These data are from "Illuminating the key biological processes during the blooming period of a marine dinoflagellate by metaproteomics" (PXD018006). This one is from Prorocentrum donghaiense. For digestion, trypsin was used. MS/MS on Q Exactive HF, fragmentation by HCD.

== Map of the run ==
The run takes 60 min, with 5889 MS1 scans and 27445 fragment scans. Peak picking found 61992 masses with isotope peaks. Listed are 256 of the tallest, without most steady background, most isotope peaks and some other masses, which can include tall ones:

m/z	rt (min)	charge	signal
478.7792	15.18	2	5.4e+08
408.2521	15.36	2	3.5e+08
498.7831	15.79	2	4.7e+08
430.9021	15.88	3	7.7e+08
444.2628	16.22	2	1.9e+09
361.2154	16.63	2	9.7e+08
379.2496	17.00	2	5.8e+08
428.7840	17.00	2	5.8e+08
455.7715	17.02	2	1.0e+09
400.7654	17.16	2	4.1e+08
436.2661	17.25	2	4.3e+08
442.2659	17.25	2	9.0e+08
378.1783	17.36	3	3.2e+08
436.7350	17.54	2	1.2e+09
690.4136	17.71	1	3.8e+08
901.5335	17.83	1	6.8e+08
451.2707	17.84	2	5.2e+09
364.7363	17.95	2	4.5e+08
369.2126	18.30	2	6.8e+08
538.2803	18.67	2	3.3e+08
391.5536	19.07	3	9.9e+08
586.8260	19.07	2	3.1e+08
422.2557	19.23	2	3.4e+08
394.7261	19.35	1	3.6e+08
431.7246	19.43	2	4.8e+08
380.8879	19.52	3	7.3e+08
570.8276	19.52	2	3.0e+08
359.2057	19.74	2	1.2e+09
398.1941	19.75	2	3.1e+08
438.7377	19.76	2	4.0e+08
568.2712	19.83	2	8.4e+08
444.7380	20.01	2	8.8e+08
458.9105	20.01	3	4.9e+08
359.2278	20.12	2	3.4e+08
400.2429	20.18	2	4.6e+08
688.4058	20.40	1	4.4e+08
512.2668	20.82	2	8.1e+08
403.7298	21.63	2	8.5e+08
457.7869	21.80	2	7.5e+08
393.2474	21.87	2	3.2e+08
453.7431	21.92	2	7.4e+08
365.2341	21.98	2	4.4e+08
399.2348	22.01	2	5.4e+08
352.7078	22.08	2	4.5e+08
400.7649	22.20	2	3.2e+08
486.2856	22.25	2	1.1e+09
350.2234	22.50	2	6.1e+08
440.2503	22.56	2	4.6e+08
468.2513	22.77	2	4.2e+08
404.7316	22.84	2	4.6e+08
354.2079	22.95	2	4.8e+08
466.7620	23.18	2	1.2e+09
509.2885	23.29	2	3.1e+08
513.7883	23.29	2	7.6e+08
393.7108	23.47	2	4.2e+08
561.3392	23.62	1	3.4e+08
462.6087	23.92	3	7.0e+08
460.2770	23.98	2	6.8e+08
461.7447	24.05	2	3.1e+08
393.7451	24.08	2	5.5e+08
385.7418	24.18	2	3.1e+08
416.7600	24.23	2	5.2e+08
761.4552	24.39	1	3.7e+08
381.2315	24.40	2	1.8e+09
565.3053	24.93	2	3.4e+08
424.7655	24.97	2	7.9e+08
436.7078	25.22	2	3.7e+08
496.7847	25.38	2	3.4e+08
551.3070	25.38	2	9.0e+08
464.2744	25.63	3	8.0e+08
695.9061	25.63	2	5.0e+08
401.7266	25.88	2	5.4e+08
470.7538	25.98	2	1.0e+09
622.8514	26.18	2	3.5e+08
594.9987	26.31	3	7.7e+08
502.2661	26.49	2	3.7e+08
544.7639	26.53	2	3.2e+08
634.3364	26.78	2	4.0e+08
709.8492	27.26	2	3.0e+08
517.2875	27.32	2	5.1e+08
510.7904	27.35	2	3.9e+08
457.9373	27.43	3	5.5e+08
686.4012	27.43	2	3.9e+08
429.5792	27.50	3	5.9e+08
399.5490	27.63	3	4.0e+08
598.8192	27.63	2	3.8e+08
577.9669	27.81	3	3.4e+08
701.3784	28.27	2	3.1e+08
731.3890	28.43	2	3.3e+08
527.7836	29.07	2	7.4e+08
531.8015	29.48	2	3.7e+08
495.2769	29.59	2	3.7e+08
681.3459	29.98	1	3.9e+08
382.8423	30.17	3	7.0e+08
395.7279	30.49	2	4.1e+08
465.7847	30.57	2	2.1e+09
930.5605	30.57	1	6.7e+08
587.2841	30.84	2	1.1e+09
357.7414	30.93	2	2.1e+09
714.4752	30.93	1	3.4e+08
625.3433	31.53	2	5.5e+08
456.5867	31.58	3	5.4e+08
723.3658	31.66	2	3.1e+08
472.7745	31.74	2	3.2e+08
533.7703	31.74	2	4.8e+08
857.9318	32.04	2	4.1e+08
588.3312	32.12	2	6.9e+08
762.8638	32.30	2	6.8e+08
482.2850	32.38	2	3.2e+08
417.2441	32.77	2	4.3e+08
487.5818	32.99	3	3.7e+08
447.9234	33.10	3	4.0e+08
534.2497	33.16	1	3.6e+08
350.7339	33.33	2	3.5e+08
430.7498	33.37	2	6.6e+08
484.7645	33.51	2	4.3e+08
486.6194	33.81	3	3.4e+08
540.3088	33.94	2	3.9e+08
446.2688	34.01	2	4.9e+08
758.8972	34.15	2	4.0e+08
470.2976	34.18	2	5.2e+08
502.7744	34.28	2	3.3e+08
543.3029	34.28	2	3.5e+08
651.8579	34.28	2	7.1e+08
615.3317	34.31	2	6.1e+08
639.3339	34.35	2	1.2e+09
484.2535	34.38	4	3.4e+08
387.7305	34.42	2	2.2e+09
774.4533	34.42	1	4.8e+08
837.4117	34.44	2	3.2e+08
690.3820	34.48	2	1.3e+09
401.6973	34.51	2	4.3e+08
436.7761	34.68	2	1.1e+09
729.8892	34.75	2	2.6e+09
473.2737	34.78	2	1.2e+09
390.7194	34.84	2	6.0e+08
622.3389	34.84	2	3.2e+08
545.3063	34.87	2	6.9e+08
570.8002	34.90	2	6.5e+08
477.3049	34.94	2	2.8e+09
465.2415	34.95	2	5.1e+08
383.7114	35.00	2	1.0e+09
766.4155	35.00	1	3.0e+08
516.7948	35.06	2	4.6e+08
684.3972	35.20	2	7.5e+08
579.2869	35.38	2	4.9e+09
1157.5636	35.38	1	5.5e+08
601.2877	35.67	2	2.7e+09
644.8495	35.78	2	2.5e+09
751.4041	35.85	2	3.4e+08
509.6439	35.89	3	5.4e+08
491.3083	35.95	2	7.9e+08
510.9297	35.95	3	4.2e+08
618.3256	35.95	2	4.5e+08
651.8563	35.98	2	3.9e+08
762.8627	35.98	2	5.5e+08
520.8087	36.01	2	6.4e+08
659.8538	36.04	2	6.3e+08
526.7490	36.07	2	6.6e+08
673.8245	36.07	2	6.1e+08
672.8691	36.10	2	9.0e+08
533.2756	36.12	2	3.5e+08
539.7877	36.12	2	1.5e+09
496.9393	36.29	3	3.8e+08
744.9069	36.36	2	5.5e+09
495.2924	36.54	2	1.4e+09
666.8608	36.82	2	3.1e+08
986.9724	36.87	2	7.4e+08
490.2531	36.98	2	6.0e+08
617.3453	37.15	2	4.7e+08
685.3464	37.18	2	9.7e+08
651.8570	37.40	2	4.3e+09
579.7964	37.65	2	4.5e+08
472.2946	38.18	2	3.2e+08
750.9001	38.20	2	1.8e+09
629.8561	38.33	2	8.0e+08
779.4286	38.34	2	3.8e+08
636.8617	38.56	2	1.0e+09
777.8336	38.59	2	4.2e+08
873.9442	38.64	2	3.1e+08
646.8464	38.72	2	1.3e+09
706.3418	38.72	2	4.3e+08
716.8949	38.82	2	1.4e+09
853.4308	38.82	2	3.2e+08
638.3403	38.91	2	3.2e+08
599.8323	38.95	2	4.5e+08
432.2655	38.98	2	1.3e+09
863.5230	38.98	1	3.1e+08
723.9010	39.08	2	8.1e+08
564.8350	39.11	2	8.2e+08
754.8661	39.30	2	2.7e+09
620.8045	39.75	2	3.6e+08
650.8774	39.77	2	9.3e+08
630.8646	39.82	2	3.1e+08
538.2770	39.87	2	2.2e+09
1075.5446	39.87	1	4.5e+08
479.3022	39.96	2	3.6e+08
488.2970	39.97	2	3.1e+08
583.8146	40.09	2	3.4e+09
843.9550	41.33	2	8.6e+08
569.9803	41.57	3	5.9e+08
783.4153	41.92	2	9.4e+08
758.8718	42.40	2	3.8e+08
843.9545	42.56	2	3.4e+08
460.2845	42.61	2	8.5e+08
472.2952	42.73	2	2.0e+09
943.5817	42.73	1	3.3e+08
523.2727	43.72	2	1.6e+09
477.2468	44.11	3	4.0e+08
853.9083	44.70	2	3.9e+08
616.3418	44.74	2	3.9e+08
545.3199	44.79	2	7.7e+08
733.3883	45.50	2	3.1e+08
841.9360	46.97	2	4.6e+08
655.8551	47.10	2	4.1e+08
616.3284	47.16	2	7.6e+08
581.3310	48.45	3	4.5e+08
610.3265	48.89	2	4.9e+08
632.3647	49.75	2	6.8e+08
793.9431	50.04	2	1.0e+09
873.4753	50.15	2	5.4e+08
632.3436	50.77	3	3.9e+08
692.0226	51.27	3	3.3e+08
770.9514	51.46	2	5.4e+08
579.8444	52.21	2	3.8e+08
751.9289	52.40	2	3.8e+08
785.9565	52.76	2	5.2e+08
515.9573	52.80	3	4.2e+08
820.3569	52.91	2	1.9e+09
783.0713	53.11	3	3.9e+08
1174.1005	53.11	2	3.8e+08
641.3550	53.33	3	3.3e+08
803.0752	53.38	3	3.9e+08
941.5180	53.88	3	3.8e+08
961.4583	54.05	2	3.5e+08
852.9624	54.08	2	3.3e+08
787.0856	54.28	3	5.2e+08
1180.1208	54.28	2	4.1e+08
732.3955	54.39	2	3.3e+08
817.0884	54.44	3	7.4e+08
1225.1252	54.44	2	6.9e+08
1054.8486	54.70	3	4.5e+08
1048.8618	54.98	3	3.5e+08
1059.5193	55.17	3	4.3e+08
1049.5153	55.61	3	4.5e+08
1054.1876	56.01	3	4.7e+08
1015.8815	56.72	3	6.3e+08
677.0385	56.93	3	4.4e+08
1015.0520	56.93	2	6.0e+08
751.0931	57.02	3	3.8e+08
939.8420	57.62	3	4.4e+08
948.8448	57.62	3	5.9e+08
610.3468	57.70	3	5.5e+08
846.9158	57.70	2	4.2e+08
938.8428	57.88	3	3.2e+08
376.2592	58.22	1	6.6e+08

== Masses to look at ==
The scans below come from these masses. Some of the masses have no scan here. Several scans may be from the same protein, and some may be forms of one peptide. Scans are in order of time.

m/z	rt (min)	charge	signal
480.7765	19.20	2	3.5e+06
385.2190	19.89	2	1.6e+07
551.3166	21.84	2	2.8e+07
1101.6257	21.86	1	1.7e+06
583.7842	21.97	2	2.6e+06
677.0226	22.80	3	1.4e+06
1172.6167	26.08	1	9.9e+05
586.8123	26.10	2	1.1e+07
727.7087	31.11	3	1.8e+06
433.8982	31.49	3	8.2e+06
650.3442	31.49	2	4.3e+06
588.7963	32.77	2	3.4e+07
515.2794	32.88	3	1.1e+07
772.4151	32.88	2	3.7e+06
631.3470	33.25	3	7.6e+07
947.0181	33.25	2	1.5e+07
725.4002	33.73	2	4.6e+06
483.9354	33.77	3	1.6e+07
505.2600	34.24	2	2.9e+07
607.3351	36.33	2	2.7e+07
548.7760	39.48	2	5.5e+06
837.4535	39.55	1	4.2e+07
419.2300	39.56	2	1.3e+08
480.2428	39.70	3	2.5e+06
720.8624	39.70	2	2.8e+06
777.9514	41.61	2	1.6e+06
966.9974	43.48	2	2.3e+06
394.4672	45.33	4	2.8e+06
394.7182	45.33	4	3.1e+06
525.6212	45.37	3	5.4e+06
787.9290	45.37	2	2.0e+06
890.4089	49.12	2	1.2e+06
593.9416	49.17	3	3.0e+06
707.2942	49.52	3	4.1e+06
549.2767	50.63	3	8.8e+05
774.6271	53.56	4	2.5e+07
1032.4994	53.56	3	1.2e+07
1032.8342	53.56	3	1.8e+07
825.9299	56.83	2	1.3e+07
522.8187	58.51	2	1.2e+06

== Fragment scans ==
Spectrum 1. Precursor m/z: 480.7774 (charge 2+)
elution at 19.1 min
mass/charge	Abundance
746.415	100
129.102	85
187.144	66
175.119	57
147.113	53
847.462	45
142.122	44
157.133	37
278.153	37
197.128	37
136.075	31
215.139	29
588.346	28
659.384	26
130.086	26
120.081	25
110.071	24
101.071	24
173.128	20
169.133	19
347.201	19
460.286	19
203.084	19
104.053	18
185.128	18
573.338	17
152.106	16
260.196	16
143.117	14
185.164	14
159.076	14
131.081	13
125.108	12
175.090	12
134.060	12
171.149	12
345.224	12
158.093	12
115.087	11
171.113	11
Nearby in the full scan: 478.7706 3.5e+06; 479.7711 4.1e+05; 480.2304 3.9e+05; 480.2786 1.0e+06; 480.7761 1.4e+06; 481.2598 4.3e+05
Annotation: 746.42 y7, 187.14 a2, 175.12 y1, 847.46 y8, 197.13 b2-H2O, 215.14 b2, 588.35 y5, 659.38 y6, 101.07 imm Q, 347.20 y3, 460.29 y4, 158.09 y1-NH3
Peptide candidates:
1. LTSAQLTAR (high)

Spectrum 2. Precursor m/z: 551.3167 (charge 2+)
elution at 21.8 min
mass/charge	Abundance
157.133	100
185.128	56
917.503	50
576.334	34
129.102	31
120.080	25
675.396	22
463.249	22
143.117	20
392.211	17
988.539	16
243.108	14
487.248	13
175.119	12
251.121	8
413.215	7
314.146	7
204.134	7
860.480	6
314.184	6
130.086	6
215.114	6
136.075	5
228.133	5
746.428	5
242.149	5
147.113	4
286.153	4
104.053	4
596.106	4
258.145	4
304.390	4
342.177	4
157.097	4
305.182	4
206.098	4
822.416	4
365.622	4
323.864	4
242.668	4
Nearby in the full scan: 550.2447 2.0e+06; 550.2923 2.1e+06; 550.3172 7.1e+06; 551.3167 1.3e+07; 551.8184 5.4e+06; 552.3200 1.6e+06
Annotation: 157.13 a2, 185.13 b2, 917.50 y11, 576.33 y6, 129.10 y1-H2O, 675.40 y7, 463.25 y5, 392.21 y4, 988.54 y12, 243.11 int AGGG, 204.13 y2, 860.48 y10, 130.09 y1-NH3, 228.13 int GAV, 242.15 b3, 147.11 y1, 305.18 y3
Peptide candidates:
1. LAGGGAVLASTGK (high)

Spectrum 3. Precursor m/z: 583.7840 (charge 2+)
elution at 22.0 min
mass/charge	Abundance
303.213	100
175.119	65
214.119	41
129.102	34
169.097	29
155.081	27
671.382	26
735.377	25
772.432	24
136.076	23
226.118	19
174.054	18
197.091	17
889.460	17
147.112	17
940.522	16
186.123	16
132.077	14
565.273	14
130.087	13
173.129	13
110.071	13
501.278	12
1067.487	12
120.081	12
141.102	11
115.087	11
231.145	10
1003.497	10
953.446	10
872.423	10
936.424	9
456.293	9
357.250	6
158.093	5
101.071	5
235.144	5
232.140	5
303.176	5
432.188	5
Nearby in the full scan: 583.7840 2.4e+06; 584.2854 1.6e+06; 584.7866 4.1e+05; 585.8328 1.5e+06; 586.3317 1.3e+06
Annotation: 303.21 y2, 175.12 y1, 214.12 b2, 671.38 y6-CH4SO, 735.38 y6, 197.09 b2-NH3, 186.12 a2, 565.27 y4, 501.28 y4-CH4SO, 1067.49 y8, 1003.50 y8-CH4SO, 953.45 y7, 936.42 y7-NH3, 158.09 y1-NH3, 432.19 b3
Peptide candidates:
1. VNW[Dioxidation]GIM[Oxidation]DKR (low)
2. VNW[Dioxidation]GLM[Oxidation]DKR (very low)
The I/L forms fit the peaks equally well.

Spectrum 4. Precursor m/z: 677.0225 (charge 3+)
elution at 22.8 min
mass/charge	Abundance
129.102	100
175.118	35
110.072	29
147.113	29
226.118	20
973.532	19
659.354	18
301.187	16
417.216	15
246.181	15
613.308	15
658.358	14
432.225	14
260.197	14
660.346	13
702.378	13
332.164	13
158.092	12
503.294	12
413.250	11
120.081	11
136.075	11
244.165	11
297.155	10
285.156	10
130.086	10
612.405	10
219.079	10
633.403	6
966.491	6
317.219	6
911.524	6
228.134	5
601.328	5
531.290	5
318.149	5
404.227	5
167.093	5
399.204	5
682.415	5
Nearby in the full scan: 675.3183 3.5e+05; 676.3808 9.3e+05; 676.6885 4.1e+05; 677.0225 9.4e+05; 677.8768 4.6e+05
Annotation: 129.10 y1-H2O, 110.07 imm H, 147.11 y1, 973.53 y10, 246.18 y2, 702.38 y7, 158.09 a2, 413.25 b4, 136.08 imm Y, 297.16 b3-NH3, 130.09 y1-NH3, 228.13 int AVG, 601.33 y6
Peptide candidates:
1. ANKVDYAVGHGTLTGPNSVK selected as M+1 (fairly high)

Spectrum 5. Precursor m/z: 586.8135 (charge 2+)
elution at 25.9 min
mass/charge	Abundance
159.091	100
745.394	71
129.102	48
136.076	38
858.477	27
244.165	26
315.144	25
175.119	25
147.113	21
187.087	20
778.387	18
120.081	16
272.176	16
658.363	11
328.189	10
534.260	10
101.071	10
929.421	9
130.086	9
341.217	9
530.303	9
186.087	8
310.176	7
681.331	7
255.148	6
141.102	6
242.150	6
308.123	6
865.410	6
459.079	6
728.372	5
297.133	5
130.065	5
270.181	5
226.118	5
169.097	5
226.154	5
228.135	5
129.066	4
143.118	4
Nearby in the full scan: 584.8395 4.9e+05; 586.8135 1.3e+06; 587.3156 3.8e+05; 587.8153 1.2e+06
Annotation: 159.09 imm W, 745.39 y6, 858.48 y7, 315.14 b3, 175.12 y1, 658.36 y5, 101.07 a2, 530.30 y4, 728.37 y6-NH3, 297.13 b3-H2O, 228.14 int QV, 129.07 b2
Peptide candidates:
1. GAWISQQQVR (high)

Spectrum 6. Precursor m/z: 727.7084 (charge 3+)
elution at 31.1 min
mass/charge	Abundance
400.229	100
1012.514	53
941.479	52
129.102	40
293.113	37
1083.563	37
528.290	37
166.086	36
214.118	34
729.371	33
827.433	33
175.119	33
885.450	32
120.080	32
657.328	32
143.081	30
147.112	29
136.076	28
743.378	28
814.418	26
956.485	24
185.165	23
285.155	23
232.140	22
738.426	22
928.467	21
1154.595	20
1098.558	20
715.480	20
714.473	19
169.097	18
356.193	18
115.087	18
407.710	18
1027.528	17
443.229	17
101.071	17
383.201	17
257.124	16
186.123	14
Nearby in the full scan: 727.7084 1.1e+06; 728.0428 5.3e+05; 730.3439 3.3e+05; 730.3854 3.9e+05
Annotation: 400.23 y4, 1012.51 y10, 941.48 y9, 1083.56 y11, 528.29 y5, 214.12 int NV, 827.43 y8, 175.12 y1, 885.45 b11, 657.33 y6, 143.08 int AA, 743.38 b9, 814.42 b10, 956.49 b12, 285.16 int ANV, 232.14 y2, 1154.60 y12, 1098.56 b14, 169.10 int PA, 356.19 int AANV, 115.09 int AA-CO, 407.71 b10²⁺, 1027.53 b13, 443.23 b11²⁺, 101.07 imm Q, 383.20 y4-NH3, 257.12 int AAN, 186.12 int NV-CO
Peptide candidates:
1. RASSGGVGAAAAAAAANVAEQPAGR (high)

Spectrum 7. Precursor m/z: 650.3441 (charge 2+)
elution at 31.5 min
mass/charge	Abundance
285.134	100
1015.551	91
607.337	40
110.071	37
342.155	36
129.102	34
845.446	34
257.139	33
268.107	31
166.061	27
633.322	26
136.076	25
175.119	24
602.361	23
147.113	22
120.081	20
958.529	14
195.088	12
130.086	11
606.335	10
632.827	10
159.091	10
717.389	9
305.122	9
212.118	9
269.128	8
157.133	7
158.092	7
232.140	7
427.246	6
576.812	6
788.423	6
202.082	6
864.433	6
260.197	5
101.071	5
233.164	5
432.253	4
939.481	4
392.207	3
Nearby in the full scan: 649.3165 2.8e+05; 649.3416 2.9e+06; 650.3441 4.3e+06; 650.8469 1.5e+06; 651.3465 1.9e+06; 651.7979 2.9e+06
Annotation: 285.13 b2, 1015.55 y11, 110.07 imm H, 342.16 b3, 845.45 y9, 257.14 a2, 175.12 y1, 602.36 y6, 120.08 imm F, 958.53 y10, 195.09 int HG, 717.39 y7, 158.09 y1-NH3, 232.14 y2, 576.81 y12²⁺, 788.42 y8, 432.25 y4
Peptide candidates:
1. FHGLGADAVLSGR (high)

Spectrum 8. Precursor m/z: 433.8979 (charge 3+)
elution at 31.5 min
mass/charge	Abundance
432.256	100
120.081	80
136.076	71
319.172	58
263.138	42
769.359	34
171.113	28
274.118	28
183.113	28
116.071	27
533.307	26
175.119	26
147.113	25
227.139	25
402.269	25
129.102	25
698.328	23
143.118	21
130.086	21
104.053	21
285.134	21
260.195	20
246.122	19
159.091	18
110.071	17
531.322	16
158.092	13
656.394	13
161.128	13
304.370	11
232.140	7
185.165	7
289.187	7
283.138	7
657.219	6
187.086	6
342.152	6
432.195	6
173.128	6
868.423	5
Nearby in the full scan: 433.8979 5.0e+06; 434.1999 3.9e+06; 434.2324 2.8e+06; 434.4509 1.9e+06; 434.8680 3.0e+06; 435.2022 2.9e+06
Same neutral mass as scan 7, at another charge and at about the same time. Shared peaks include that scan's b2, b3, y1, y2 and y4.
Annotation: 432.26 y4, 120.08 imm F, 319.17 y3, 769.36 b8, 171.11 int GL, 175.12 y1, 698.33 b7, 143.12 int GL-CO, 285.13 b2, 110.07 imm H, 531.32 y5, 158.09 y1-NH3, 232.14 y2, 342.15 b3, 868.42 b9
Peptide candidates:
1. FHGLGADAVLSGR (high)

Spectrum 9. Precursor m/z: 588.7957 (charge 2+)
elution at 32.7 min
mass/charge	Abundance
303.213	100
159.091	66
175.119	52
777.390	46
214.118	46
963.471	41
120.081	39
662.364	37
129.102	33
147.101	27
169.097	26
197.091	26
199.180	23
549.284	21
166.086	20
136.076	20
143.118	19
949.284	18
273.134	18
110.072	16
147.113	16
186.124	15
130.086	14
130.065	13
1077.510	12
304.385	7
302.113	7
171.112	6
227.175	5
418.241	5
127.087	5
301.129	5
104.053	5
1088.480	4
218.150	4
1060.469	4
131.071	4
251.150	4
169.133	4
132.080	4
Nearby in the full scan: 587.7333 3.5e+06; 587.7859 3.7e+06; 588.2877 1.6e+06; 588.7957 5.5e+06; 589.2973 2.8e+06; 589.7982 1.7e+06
Annotation: 303.21 y2, 159.09 imm W, 175.12 y1, 777.39 y6, 214.12 b2, 963.47 y7, 662.36 y5, 197.09 b2-NH3, 549.28 y4, 273.13 int NW-CO, 186.12 a2, 1077.51 y8, 302.11 int WD, 418.24 y3, 301.13 int NW, 104.05 imm M
Peptide candidates:
1. VNWDLMDKR (high)

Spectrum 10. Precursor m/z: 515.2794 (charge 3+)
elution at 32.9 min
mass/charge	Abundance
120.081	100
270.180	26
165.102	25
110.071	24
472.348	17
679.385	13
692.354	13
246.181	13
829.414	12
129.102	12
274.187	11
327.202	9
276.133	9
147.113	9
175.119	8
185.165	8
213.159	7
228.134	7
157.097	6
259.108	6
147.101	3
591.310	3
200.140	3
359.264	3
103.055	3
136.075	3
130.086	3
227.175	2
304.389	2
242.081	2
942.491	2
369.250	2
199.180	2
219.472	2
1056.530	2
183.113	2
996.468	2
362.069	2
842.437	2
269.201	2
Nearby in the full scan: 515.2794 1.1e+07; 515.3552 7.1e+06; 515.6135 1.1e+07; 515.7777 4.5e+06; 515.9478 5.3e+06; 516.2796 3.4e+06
Annotation: 120.08 imm F, 110.07 imm H, 692.35 y6, 829.41 y7, 274.19 y2, 327.20 int VLN, 276.13 b2, 175.12 y1, 185.17 int VL-CO, 213.16 int VL, 228.13 int QV, 259.11 b2-NH3, 591.31 y5, 200.14 int QV-CO, 942.49 y8, 1056.53 y9
Peptide candidates:
1. FQVLNIHTTSEVR (high)

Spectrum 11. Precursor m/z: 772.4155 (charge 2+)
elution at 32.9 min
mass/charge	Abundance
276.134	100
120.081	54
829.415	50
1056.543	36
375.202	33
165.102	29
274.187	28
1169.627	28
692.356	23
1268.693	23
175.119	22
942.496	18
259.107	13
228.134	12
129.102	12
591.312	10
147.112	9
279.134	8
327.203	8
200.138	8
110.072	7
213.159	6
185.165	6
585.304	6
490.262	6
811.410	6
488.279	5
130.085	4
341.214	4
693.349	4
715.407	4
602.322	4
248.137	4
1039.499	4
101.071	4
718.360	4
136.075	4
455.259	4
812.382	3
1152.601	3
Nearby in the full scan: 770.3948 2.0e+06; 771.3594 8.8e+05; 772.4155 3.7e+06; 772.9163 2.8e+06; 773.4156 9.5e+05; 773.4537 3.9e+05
The same neutral mass as scan 10, in a different charge state and at about the same time. The peaks in common include scan 10's b2, y1, y2, y5, y6, y7, y8 and y9.
Annotation: 276.13 b2, 120.08 imm F, 829.42 y7, 1056.54 y9, 375.20 b3, 274.19 y2, 1169.63 y10, 692.36 y6, 1268.69 y11, 175.12 y1, 942.50 y8, 259.11 b2-NH3, 228.13 int QV, 591.31 y5, 327.20 int VLN, 200.14 int QV-CO, 110.07 imm H, 213.16 int VL, 185.17 int VL-CO, 585.30 b5-NH3, 490.26 y4, 811.41 y7-H2O, 715.41 b6, 602.32 b5, 248.14 a2, 101.07 imm Q, 455.26 int QVLN, 812.38 y7-NH3, 1152.60 y10-NH3
Peptide candidates:
1. FQVLNIHTTSEVR (high)

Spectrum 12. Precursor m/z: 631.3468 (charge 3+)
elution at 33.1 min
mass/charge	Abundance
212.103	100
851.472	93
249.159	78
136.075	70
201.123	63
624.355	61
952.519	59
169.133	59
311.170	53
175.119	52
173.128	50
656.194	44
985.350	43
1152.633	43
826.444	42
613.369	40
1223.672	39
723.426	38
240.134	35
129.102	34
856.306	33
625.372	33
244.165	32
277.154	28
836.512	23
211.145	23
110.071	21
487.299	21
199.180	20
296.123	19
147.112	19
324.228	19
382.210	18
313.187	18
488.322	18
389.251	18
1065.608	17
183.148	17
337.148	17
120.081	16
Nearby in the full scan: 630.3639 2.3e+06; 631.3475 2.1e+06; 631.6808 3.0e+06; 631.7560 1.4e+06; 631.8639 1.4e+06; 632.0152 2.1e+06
Annotation: 851.47 y7, 201.12 b2, 952.52 y8, 311.17 int PNV, 175.12 y1, 173.13 a2, 1152.63 y10, 1223.67 y11, 240.13 b3-H2O, 625.37 y5, 110.07 imm H, 382.21 int PNVA, 313.19 y5²⁺, 488.32 y4, 389.25 y3, 1065.61 y9
Peptide candidates:
1. LSGTPNVASITPEHVITR (high)

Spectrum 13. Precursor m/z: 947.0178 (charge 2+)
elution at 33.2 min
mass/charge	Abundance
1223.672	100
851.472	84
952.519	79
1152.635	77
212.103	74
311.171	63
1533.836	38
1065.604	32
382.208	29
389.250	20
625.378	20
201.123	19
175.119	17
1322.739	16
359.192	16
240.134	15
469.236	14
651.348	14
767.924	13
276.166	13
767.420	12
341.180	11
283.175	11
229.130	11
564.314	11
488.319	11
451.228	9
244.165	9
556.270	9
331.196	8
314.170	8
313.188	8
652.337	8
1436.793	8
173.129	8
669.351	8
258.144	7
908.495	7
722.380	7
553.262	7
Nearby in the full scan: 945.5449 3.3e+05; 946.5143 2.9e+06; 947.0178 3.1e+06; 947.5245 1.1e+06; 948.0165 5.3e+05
Annotation: 1223.67 y11, 851.47 y7, 952.52 y8, 1152.64 y10, 212.10 int PN, 311.17 int PNV, 1533.84 y14, 1065.60 y9, 382.21 int PNVA, 389.25 y3, 625.38 y5, 201.12 b2, 175.12 y1, 1322.74 y12, 359.19 b4, 240.13 b3-H2O, 469.24 int PNVAS, 651.35 b7-H2O, 767.92 y14²⁺ M+1, 276.17 y2, 767.42 y14²⁺, 341.18 b4-H2O, 488.32 y4, 331.20 a4, 1436.79 y13, 173.13 a2, 669.35 b7, 258.14 b3, 722.38 b8-H2O, 553.26 b6-NH3
Peptide candidates:
1. LSGTPNVASITPEHVITR selected as M+1 (high)

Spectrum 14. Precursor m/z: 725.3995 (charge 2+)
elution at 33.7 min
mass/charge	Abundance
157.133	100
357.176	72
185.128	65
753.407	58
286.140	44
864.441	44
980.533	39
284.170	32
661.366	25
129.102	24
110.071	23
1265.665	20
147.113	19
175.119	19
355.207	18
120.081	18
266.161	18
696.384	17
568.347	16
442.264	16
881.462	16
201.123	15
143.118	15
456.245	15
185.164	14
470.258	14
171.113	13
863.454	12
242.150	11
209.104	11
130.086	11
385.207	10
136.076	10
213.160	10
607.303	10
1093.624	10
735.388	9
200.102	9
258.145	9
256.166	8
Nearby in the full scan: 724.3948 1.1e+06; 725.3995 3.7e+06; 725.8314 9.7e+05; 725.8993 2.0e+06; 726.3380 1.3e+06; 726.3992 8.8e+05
Annotation: 157.13 a2, 357.18 b4, 185.13 b2, 753.41 y7, 286.14 int IGD, 864.44 y8-NH3, 980.53 y9, 284.17 y2, 129.10 y1-H2O, 110.07 imm H, 1265.67 y12, 147.11 y1, 355.21 y3, 266.16 y2-H2O, 696.38 y6, 442.26 a5, 881.46 y8, 143.12 int IG-CO, 456.25 int DIVQ, 185.16 int IV-CO, 470.26 b5, 171.11 int IG, 242.15 b3, 209.10 int AH, 130.09 y1-NH3, 385.21 int GDIV, 213.16 int IV, 1093.62 y10
Peptide candidates:
1. AIGDIVQGPMLAHK (high)

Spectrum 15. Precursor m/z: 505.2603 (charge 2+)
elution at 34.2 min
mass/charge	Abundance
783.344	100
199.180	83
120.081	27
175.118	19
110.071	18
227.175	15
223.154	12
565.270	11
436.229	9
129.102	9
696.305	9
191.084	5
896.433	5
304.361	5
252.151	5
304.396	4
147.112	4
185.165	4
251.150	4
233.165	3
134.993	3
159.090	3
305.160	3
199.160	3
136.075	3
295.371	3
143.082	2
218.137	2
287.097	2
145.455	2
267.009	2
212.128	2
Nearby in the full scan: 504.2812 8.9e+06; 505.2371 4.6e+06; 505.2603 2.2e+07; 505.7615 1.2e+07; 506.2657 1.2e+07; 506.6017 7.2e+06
Annotation: 783.34 y6, 199.18 a2, 120.08 imm F, 175.12 y1, 227.18 b2, 565.27 y4, 436.23 y3, 696.31 y5, 896.43 y7, 305.16 y2-NH3
Peptide candidates:
1. LISMENFR (high)

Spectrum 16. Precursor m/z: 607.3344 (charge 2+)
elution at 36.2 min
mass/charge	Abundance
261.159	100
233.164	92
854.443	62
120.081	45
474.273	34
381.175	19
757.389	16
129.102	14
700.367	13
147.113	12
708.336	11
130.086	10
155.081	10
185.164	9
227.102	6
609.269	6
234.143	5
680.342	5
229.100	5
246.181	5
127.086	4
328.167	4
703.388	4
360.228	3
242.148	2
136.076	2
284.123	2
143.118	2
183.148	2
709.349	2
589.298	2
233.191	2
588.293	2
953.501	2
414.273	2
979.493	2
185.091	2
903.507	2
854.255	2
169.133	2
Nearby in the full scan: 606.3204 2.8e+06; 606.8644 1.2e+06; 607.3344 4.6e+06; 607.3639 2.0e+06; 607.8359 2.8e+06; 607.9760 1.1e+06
Annotation: 261.16 b2, 233.16 a2, 854.44 y8, 120.08 imm F, 474.27 y4, 381.18 int PGPE, 757.39 y7, 129.10 y1-H2O, 700.37 y6, 147.11 y1, 130.09 y1-NH3, 155.08 int PG, 227.10 int PE, 609.27 int PGPEPM, 229.10 int PM, 246.18 y2, 127.09 int PG-CO, 328.17 int PMV, 360.23 b3, 284.12 int GPE
Peptide candidates:
1. FLVPGPEPMVK (high)

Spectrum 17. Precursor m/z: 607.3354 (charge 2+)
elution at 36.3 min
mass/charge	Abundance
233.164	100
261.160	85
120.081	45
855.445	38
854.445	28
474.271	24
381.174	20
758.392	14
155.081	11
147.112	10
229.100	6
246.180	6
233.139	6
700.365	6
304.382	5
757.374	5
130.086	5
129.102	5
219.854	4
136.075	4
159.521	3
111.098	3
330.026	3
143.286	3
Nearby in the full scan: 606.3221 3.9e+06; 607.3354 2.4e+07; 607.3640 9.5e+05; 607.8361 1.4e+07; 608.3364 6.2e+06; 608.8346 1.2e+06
The same precursor as scan 16 and at about the same time. Shared peaks include that scan's b2, y1, y2, y4, y6 and y8.
Annotation: 233.16 a2, 261.16 b2, 120.08 imm F, 854.45 y8, 474.27 y4, 381.17 int PGPE, 155.08 int PG, 147.11 y1, 229.10 int PM, 246.18 y2, 700.37 y6, 130.09 y1-NH3, 129.10 y1-H2O
Peptide candidates:
1. FLVPGPEPMVK (high)

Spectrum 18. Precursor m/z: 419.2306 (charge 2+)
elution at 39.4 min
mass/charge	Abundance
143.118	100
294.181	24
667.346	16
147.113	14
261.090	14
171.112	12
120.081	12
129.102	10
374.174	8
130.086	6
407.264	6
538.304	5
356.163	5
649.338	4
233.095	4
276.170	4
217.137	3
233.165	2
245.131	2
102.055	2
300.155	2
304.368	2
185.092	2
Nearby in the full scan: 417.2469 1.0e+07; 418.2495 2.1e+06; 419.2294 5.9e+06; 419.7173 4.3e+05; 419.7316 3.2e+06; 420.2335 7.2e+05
Annotation: 143.12 a2, 294.18 y2, 667.35 y5, 147.11 y1, 261.09 int EM, 171.11 b2, 120.08 imm F, 129.10 y1-H2O, 374.17 int IEM, 130.09 y1-NH3, 407.26 y3, 538.30 y4, 356.16 int IEM-H2O, 649.34 y5-H2O, 233.10 int EM-CO, 276.17 y2-H2O, 217.14 int ML-CO, 245.13 int ML, 102.06 imm E, 300.16 b3
Peptide candidates:
1. GIEMLFK (high)

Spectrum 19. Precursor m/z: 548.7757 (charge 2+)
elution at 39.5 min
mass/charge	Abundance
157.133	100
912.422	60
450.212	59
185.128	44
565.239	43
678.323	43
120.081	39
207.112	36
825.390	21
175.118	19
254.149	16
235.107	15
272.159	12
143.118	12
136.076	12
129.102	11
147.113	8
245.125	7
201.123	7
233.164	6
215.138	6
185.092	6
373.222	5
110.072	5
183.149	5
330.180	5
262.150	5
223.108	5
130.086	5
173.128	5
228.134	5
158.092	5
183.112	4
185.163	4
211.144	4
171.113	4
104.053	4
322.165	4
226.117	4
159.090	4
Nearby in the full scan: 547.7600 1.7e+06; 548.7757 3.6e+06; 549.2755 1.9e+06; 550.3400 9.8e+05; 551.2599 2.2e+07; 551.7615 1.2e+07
Annotation: 157.13 a2, 912.42 y8, 450.21 y4, 185.13 b2, 565.24 y5, 678.32 y6, 120.08 imm F, 207.11 int SF-CO, 825.39 y7, 175.12 y1, 254.15 b3-H2O, 235.11 int SF, 272.16 b3, 245.13 y2-NH3, 201.12 int LS, 262.15 y2, 173.13 int LS-CO, 158.09 y1-NH3, 183.11 int LS-H2O, 104.05 imm M
Peptide candidates:
1. ALSFLDGMSR (high)

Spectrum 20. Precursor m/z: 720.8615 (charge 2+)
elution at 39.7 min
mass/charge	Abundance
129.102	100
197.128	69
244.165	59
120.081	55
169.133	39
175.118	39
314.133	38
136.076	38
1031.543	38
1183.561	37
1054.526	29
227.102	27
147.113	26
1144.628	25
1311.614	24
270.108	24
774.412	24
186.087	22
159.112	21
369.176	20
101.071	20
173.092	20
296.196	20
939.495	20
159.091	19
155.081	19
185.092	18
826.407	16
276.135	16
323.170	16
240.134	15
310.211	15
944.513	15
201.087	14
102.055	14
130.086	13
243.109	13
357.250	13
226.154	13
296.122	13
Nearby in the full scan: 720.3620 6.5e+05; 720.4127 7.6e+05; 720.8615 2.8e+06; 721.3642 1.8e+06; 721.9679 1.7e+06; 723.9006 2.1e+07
Annotation: 175.12 y1, 136.08 imm Y, 369.18 b3-NH3, 101.07 imm Q, 159.09 imm W, 240.13 b2-NH3, 102.06 imm E
Peptide candidates:
1. KQEDLYMWLGR selected as M+2 (low)

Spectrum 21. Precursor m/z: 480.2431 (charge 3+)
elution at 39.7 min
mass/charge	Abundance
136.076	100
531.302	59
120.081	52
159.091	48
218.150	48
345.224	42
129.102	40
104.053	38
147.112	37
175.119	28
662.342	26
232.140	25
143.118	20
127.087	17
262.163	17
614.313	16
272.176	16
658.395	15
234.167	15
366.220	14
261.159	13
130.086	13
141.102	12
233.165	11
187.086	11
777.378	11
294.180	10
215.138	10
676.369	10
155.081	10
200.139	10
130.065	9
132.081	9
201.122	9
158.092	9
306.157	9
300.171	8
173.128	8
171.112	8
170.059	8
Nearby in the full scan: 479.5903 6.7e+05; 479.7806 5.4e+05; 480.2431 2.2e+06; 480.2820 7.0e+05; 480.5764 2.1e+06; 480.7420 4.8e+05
Annotation: 136.08 imm Y, 531.30 y4, 120.08 b2-H2O²⁺, 159.09 imm W, 345.22 y3, 104.05 imm M, 175.12 y1, 662.34 y5, 232.14 y2, 143.12 int LG-CO, 614.31 b5, 272.18 int WL-CO, 777.38 b6, 158.09 y1-NH3, 300.17 int WL, 171.11 int LG
Peptide candidates:
1. KQEDLYMWLGR (high)

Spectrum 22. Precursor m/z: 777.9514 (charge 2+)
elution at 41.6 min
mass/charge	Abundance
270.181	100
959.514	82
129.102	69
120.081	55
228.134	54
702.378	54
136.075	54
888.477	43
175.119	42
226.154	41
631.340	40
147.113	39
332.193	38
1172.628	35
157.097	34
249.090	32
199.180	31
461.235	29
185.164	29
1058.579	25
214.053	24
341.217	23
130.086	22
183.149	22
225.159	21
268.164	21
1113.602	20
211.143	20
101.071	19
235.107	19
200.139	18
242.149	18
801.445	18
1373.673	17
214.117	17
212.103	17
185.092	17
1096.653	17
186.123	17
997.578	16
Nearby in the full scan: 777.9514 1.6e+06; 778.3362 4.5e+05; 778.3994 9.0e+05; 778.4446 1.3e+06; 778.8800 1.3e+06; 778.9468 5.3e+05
Annotation: 270.18 b3, 959.51 y10, 129.10 a2, 228.13 int IN, 702.38 y7, 888.48 y9, 631.34 y6, 147.11 y1, 332.19 y3, 1172.63 y12, 157.10 b2, 461.24 y4, 1058.58 y11, 341.22 int IIN, 130.09 y1-NH3, 101.07 imm Q, 200.14 int IN-CO, 242.15 int AGI, 801.45 y8, 214.12 int NV, 186.12 int NV-CO
Peptide candidates:
1. GVIINVASVAGIEGQK (fairly high)

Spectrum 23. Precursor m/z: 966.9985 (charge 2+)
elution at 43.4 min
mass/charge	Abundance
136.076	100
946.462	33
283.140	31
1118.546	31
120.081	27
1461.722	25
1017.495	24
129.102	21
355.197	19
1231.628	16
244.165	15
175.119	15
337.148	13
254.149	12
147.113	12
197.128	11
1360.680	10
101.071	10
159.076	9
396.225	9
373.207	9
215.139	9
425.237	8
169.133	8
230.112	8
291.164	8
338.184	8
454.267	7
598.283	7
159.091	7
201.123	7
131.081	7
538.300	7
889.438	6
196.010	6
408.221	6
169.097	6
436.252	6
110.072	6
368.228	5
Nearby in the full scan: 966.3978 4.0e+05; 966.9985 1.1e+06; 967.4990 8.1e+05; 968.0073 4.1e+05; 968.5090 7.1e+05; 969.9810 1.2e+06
Annotation: 136.08 imm Y, 946.46 y8, 1118.55 y10, 1461.72 y13, 1017.50 y9, 355.20 b4-H2O, 1231.63 y11, 244.17 a3, 175.12 y1, 254.15 b3-H2O, 197.13 int TL-H2O, 1360.68 y12, 159.08 b2, 373.21 b4, 215.14 int TL, 230.11 int TAG, 338.18 y2, 454.27 b5-H2O, 201.12 int TV, 131.08 a2, 538.30 y4, 889.44 y7
Peptide candidates:
1. GTLTVTELTAGSTYSIYR (high)

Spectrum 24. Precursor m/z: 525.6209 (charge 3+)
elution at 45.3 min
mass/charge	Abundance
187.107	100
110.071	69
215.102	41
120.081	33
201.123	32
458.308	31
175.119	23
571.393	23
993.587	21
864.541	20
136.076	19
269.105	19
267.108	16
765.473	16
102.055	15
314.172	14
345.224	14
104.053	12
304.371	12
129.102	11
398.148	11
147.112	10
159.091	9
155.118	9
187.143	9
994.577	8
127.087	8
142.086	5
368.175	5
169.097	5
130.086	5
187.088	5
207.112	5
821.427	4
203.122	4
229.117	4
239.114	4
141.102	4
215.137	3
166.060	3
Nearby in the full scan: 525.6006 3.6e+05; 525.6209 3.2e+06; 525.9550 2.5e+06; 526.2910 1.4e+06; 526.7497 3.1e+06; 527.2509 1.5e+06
Annotation: 187.11 a2, 110.07 imm H, 215.10 b2, 201.12 int EV-CO, 458.31 y4, 175.12 y1, 571.39 y5, 993.59 y9, 864.54 y8, 269.11 int MH, 267.11 int HE, 765.47 y7, 102.06 imm E, 314.17 b3, 345.22 y3, 104.05 imm M, 398.15 int MHE, 368.18 int VMH, 229.12 int EV, 239.11 int HE-CO
Peptide candidates:
1. DVVMHEVGHILGLR (high)

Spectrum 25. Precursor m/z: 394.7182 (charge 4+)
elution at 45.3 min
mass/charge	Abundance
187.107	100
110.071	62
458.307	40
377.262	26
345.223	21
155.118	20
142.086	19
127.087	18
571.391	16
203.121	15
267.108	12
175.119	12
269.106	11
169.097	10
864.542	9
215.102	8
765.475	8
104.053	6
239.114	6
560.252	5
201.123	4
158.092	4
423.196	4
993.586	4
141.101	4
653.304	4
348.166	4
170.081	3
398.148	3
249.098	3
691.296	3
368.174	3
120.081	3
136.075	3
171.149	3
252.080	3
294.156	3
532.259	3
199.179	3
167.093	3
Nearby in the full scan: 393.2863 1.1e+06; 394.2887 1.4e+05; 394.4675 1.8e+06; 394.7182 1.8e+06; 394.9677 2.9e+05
Annotation: 187.11 a2, 110.07 imm H, 458.31 y4, 345.22 y3, 571.39 y5, 267.11 int HE, 175.12 y1, 269.11 int MH, 864.54 y8, 215.10 b2, 765.48 y7, 104.05 imm M, 239.11 int HE-CO, 158.09 y1-NH3, 423.20 int HEVG, 993.59 y9, 398.15 int MHE, 249.10 int HE-H2O, 368.17 int VMH, 294.16 int VGH
Peptide candidates:
1. DVVMHEVGHILGLR selected as M+1 (high)

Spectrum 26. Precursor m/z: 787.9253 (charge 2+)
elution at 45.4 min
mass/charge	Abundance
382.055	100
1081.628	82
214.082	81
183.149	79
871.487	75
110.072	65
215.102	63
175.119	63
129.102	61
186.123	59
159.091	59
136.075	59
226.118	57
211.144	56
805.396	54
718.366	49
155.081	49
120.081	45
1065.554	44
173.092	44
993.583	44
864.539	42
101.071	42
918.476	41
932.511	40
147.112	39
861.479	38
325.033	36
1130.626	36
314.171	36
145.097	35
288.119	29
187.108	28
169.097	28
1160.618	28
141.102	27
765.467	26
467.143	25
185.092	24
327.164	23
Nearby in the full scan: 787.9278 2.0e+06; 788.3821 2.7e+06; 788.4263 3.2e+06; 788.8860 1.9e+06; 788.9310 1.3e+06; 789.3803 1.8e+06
Same neutral mass as scan 24, at another charge and at about the same time. The peaks in common include that scan's b2, b3, y1, y7, y8 and y9.
Annotation: 110.07 imm H, 215.10 b2, 175.12 y1, 993.58 y9, 864.54 y8, 314.17 b3, 187.11 a2, 765.47 y7
Peptide candidates:
1. DVVMHEVGHILGLR (high)

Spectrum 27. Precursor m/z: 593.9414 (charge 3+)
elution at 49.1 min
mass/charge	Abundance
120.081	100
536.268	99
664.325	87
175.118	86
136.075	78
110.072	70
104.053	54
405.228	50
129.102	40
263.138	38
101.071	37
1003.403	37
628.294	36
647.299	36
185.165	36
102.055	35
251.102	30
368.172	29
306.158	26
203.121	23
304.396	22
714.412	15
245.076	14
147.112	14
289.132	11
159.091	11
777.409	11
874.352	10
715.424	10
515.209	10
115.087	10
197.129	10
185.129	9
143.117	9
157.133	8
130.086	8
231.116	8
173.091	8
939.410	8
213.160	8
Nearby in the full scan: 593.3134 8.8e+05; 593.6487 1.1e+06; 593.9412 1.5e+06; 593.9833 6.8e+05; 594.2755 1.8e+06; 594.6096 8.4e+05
Annotation: 536.27 y4, 664.33 y5, 175.12 y1, 110.07 imm H, 104.05 imm M, 405.23 y3, 101.07 imm Q, 1003.40 b8, 628.29 b5, 647.30 y5-NH3, 102.06 imm E, 368.17 b3, 306.16 y2, 245.08 int DE, 289.13 y2-NH3, 777.41 y6, 874.35 b7, 515.21 b4, 231.12 b2, 939.41 b8-CH4SO
Peptide candidates:
1. MVHM[Oxidation]LMDELQMVMR (fairly high)

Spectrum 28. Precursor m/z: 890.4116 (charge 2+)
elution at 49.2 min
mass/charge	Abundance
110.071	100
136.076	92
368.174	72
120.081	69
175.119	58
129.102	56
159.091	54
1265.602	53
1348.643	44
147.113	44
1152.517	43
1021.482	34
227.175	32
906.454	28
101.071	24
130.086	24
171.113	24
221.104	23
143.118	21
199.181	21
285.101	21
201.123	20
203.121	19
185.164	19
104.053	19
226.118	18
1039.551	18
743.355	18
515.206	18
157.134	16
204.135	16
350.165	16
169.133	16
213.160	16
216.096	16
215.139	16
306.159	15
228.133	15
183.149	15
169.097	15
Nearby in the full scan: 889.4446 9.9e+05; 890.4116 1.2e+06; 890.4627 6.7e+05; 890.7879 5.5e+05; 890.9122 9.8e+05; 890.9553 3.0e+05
The same neutral mass as scan 27, at another charge and at about the same time. Shared peaks include that scan's b3, b4, y1 and y2.
Annotation: 110.07 imm H, 368.17 b3, 175.12 y1, 1265.60 y10, 1348.64 y11-CH4SO, 1152.52 y9, 1021.48 y8, 906.45 y7, 101.07 imm Q, 203.12 a2, 104.05 imm M, 515.21 b4, 350.17 b3-H2O, 306.16 y2
Peptide candidates:
1. MVHM[Oxidation]LMDELQMVMR (high)

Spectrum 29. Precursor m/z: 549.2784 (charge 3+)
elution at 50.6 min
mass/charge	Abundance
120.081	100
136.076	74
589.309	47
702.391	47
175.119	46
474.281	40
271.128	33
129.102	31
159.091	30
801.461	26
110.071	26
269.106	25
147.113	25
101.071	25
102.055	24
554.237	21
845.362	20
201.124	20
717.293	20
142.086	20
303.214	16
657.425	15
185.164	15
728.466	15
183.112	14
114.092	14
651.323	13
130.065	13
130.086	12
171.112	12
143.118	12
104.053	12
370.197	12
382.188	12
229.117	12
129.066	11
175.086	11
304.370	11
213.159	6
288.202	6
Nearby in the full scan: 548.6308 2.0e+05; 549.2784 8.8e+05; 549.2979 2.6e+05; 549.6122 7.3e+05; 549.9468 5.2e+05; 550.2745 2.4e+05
Annotation: 136.08 imm Y, 589.31 y4, 702.39 y5, 175.12 y1, 474.28 y3, 159.09 imm W, 801.46 y6, 110.07 imm H, 269.11 b2, 101.07 imm Q, 554.24 b5, 845.36 b7, 201.12 int LD-CO, 717.29 b6, 185.16 int VL-CO, 171.11 int IG, 143.12 int IG-CO, 104.05 imm M, 382.19 b3, 229.12 int LD, 213.16 int VL, 288.20 y2
Peptide candidates:
1. MHIGDYQVLDWIR (high)

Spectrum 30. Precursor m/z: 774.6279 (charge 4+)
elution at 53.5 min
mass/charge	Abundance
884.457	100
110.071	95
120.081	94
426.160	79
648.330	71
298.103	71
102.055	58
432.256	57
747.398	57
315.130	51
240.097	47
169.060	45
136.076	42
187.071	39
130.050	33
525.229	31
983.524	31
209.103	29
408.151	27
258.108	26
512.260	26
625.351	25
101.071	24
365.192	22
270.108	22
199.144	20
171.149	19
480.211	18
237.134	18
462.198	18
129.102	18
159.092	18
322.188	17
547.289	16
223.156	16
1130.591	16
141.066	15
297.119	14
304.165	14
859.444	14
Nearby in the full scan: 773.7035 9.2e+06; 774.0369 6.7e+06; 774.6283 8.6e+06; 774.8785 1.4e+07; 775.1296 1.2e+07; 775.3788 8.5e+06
Annotation: 884.46 y8, 110.07 imm H, 120.08 imm F, 426.16 b4-H2O, 648.33 y6, 298.10 b3-H2O, 102.06 a1, 432.26 y4, 747.40 y7, 315.13 int GEQ, 240.10 int EQ-H2O, 169.06 b2-H2O, 136.08 imm Y, 187.07 b2, 525.23 b5-H2O, 983.52 y9, 209.10 int AH, 258.11 int EQ, 101.07 imm Q, 365.19 int GVAH, 237.13 int VH, 322.19 int AHI, 1130.59 y10, 297.12 int GEQ-H2O, 304.17 int VFG
Peptide candidates:
1. EGEQVFGVAHIYASFNDTFVHVTDLSGR (fairly high)

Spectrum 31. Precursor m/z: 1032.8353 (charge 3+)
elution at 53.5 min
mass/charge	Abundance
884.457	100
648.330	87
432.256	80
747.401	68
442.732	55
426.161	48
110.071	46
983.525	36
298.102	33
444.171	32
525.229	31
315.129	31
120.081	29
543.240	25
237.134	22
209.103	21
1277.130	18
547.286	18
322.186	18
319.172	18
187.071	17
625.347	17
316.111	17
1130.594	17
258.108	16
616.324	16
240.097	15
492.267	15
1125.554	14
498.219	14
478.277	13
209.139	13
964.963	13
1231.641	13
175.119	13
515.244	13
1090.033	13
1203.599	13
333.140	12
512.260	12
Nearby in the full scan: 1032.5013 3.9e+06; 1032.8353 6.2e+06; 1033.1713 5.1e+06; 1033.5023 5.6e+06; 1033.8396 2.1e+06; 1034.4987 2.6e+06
Annotation: 884.46 y8, 648.33 y6, 432.26 y4, 747.40 y7, 442.73 y8²⁺, 426.16 b4-H2O, 110.07 imm H, 983.53 y9, 298.10 b3-H2O, 444.17 b4, 525.23 b5-H2O, 315.13 int GEQ, 120.08 imm F, 543.24 b5, 237.13 int VH, 209.10 int AH, 1277.13 y23²⁺, 547.29 y5, 322.19 int AHI, 319.17 y3, 187.07 b2, 316.11 b3, 1130.59 y10, 258.11 int EQ, 616.32 y11²⁺, 240.10 int EQ-H2O, 492.27 y9²⁺, 1125.55 y20²⁺, 209.14 int VH-CO, 964.96 y17²⁺, 1231.64 y11, 175.12 y1, 515.24 a5, 1090.03 y19²⁺, 1203.60 y22²⁺
Peptide candidates:
1. EGEQVFGVAHIYASFNDTFVHVTDLSGR selected as M+1 (high)

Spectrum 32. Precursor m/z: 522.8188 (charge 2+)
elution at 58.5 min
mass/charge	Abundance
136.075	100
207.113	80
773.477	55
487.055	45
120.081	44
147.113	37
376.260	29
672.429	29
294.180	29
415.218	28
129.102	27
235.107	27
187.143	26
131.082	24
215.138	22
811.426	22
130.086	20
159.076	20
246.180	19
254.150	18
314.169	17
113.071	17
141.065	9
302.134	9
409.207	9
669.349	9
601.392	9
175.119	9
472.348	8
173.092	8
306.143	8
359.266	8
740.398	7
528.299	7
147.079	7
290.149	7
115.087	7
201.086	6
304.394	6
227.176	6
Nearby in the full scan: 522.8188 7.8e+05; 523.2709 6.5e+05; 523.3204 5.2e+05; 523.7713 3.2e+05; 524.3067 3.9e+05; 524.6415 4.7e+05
Annotation: 773.48 y7, 147.11 y1, 672.43 y6, 415.22 int ITAE, 129.10 y1-H2O, 131.08 a2, 130.09 y1-NH3, 159.08 b2, 246.18 y2, 254.15 b3-H2O, 314.17 int AEL, 141.07 b2-H2O, 302.13 int TAE, 601.39 y5, 472.35 y4, 359.27 y3
Peptide candidates:
1. GTITAELIVK (high)

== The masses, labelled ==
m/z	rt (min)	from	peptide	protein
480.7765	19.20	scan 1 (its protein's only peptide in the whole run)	LTSAQLTAR	ABC transporter domain-containing protein (A0ABN9UES3) (rests on one peptide)
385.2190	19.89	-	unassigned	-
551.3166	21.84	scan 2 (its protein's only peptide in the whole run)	LAGGGAVLASTGK	Ribosome biogenesis protein NOP53 (A0ABN9RZY7) (rests on one peptide)
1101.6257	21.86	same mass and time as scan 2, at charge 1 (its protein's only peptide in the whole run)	LAGGGAVLASTGK	Ribosome biogenesis protein NOP53 (A0ABN9RZY7) (rests on one peptide)
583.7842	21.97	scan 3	VNW[Dioxidation]GIM[Oxidation]DKR (I or L uncertain)	Uncharacterized protein (A0ABN9QV20)
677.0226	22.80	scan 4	ANKVDYAVGHGTLTGPNSVK selected as M+1	Dihydrolipoyl dehydrogenase (A0ABN9RX77)
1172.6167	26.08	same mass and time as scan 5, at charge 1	GAWISQQQVR	Phospholipase B-like (A0ABN9X575)
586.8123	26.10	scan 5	GAWISQQQVR	Phospholipase B-like (A0ABN9X575)
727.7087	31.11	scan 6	RASSGGVGAAAAAAAANVAEQPAGR	PWI domain-containing protein (A0ABN9UAF0)
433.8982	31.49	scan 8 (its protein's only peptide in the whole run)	FHGLGADAVLSGR	SDR family NAD(P)-dependent oxidoreductase (A0ABN9RAA4) (rests on one peptide)
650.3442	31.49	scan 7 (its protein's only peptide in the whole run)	FHGLGADAVLSGR	SDR family NAD(P)-dependent oxidoreductase (A0ABN9RAA4) (rests on one peptide)
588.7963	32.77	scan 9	VNWDLMDKR	Uncharacterized protein (A0ABN9QV20)
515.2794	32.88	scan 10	FQVLNIHTTSEVR	Brix domain-containing protein (A0ABN9SLN5)
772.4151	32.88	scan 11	FQVLNIHTTSEVR	Brix domain-containing protein (A0ABN9SLN5)
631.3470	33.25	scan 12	LSGTPNVASITPEHVITR	FMN hydroxy acid dehydrogenase domain-containing protein (A0ABN9WEL6)
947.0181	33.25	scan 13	LSGTPNVASITPEHVITR selected as M+1	FMN hydroxy acid dehydrogenase domain-containing protein (A0ABN9WEL6)
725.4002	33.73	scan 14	AIGDIVQGPMLAHK	Dihydrolipoyl dehydrogenase (A0ABN9RX77)
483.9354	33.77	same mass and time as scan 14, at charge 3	AIGDIVQGPMLAHK	Dihydrolipoyl dehydrogenase (A0ABN9RX77)
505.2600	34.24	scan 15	LISMENFR	Clusterin-associated protein 1 (A0ABN9R1Y2)
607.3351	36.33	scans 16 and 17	FLVPGPEPMVK	PWI domain-containing protein (A0ABN9UAF0)
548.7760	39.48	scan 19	ALSFLDGMSR	Clusterin-associated protein 1 (A0ABN9R1Y2)
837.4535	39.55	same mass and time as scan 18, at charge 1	GIEMLFK	Dihydrolipoyl dehydrogenase (A0ABN9RX77)
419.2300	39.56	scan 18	GIEMLFK	Dihydrolipoyl dehydrogenase (A0ABN9RX77)
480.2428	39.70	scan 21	KQEDLYMWLGR	Brix domain-containing protein (A0ABN9SLN5)
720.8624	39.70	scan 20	KQEDLYMWLGR selected as M+2 (uncertain)	Brix domain-containing protein (A0ABN9SLN5), if the peptide is right
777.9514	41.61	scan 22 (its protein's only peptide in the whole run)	GVIINVASVAGIEGQK	Ketoreductase domain-containing protein (A0ABN9SSN6) (rests on one peptide)
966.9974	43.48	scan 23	GTLTVTELTAGSTYSIYR	Phospholipase B-like (A0ABN9X575)
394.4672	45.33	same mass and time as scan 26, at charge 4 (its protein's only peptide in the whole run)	DVVMHEVGHILGLR	EcxA zinc-binding domain-containing protein (A0ABN9TRC3) (rests on one peptide)
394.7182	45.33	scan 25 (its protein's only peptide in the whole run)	DVVMHEVGHILGLR selected as M+1	EcxA zinc-binding domain-containing protein (A0ABN9TRC3) (rests on one peptide)
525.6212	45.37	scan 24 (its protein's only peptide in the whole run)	DVVMHEVGHILGLR	EcxA zinc-binding domain-containing protein (A0ABN9TRC3) (rests on one peptide)
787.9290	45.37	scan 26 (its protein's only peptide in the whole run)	DVVMHEVGHILGLR	EcxA zinc-binding domain-containing protein (A0ABN9TRC3) (rests on one peptide)
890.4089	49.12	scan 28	MVHM[Oxidation]LMDELQMVMR	FMN hydroxy acid dehydrogenase domain-containing protein (A0ABN9WEL6)
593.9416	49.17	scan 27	MVHM[Oxidation]LMDELQMVMR	FMN hydroxy acid dehydrogenase domain-containing protein (A0ABN9WEL6)
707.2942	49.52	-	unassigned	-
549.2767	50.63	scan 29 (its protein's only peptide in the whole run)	MHIGDYQVLDWIR	2-oxoglutarate dehydrogenase, mitochondrial (A0ABN9SUZ5) (rests on one peptide)
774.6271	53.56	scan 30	EGEQVFGVAHIYASFNDTFVHVTDLSGR	40S ribosomal protein S14 (A0ABN9UY98)
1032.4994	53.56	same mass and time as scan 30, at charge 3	EGEQVFGVAHIYASFNDTFVHVTDLSGR	40S ribosomal protein S14 (A0ABN9UY98)
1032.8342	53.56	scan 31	EGEQVFGVAHIYASFNDTFVHVTDLSGR selected as M+1	40S ribosomal protein S14 (A0ABN9UY98)
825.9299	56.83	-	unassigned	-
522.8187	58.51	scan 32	GTITAELIVK	Uncharacterized protein (A0ABN9QV20)

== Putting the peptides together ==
- Scans 3, 9 and 32: 3 peptides of Uncharacterized protein (PCOR1329_LOCUS14948, A0ABN9QV20, Prorocentrum cordatum). These scans cover residues 29-37, 82-91 and 633-641 of its 651 residues.
- Scans 4, 14 and 18: 3 peptides of Dihydrolipoyl dehydrogenase (PCOR1329_LOCUS24523, A0ABN9RX77, Prorocentrum cordatum). These scans cover residues 15-41 and 230-243 of its 798 residues.
- Scans 5 and 23: 2 peptides of Phospholipase B-like (PCOR1329_LOCUS73482, A0ABN9X575, Prorocentrum cordatum). These scans cover residues 34-43 and 238-255 of its 309 residues.
- Scans 6, 16 and 17: 2 peptides of PWI domain-containing protein (PCOR1329_LOCUS46702, A0ABN9UAF0, Prorocentrum cordatum). These scans cover residues 485-509 and 705-715 of its 783 residues.
- Scans 10, 11 and 21: 2 peptides of Brix domain-containing protein (PCOR1329_LOCUS30677, A0ABN9SLN5, Prorocentrum cordatum). These scans cover residues 105-115 and 124-136 of its 298 residues. Scan 20 may belong here too.
- Scans 12, 13, 27 and 28: 2 peptides of FMN hydroxy acid dehydrogenase domain-containing protein (PCOR1329_LOCUS66617, A0ABN9WEL6, Prorocentrum cordatum). These scans cover residues 361-392 of its 420 residues.
- Scans 15 and 19: 2 peptides of Clusterin-associated protein 1 (PCOR1329_LOCUS16937, A0ABN9R1Y2, Prorocentrum cordatum). These scans cover residues 21-28 and 165-174 of its 524 residues.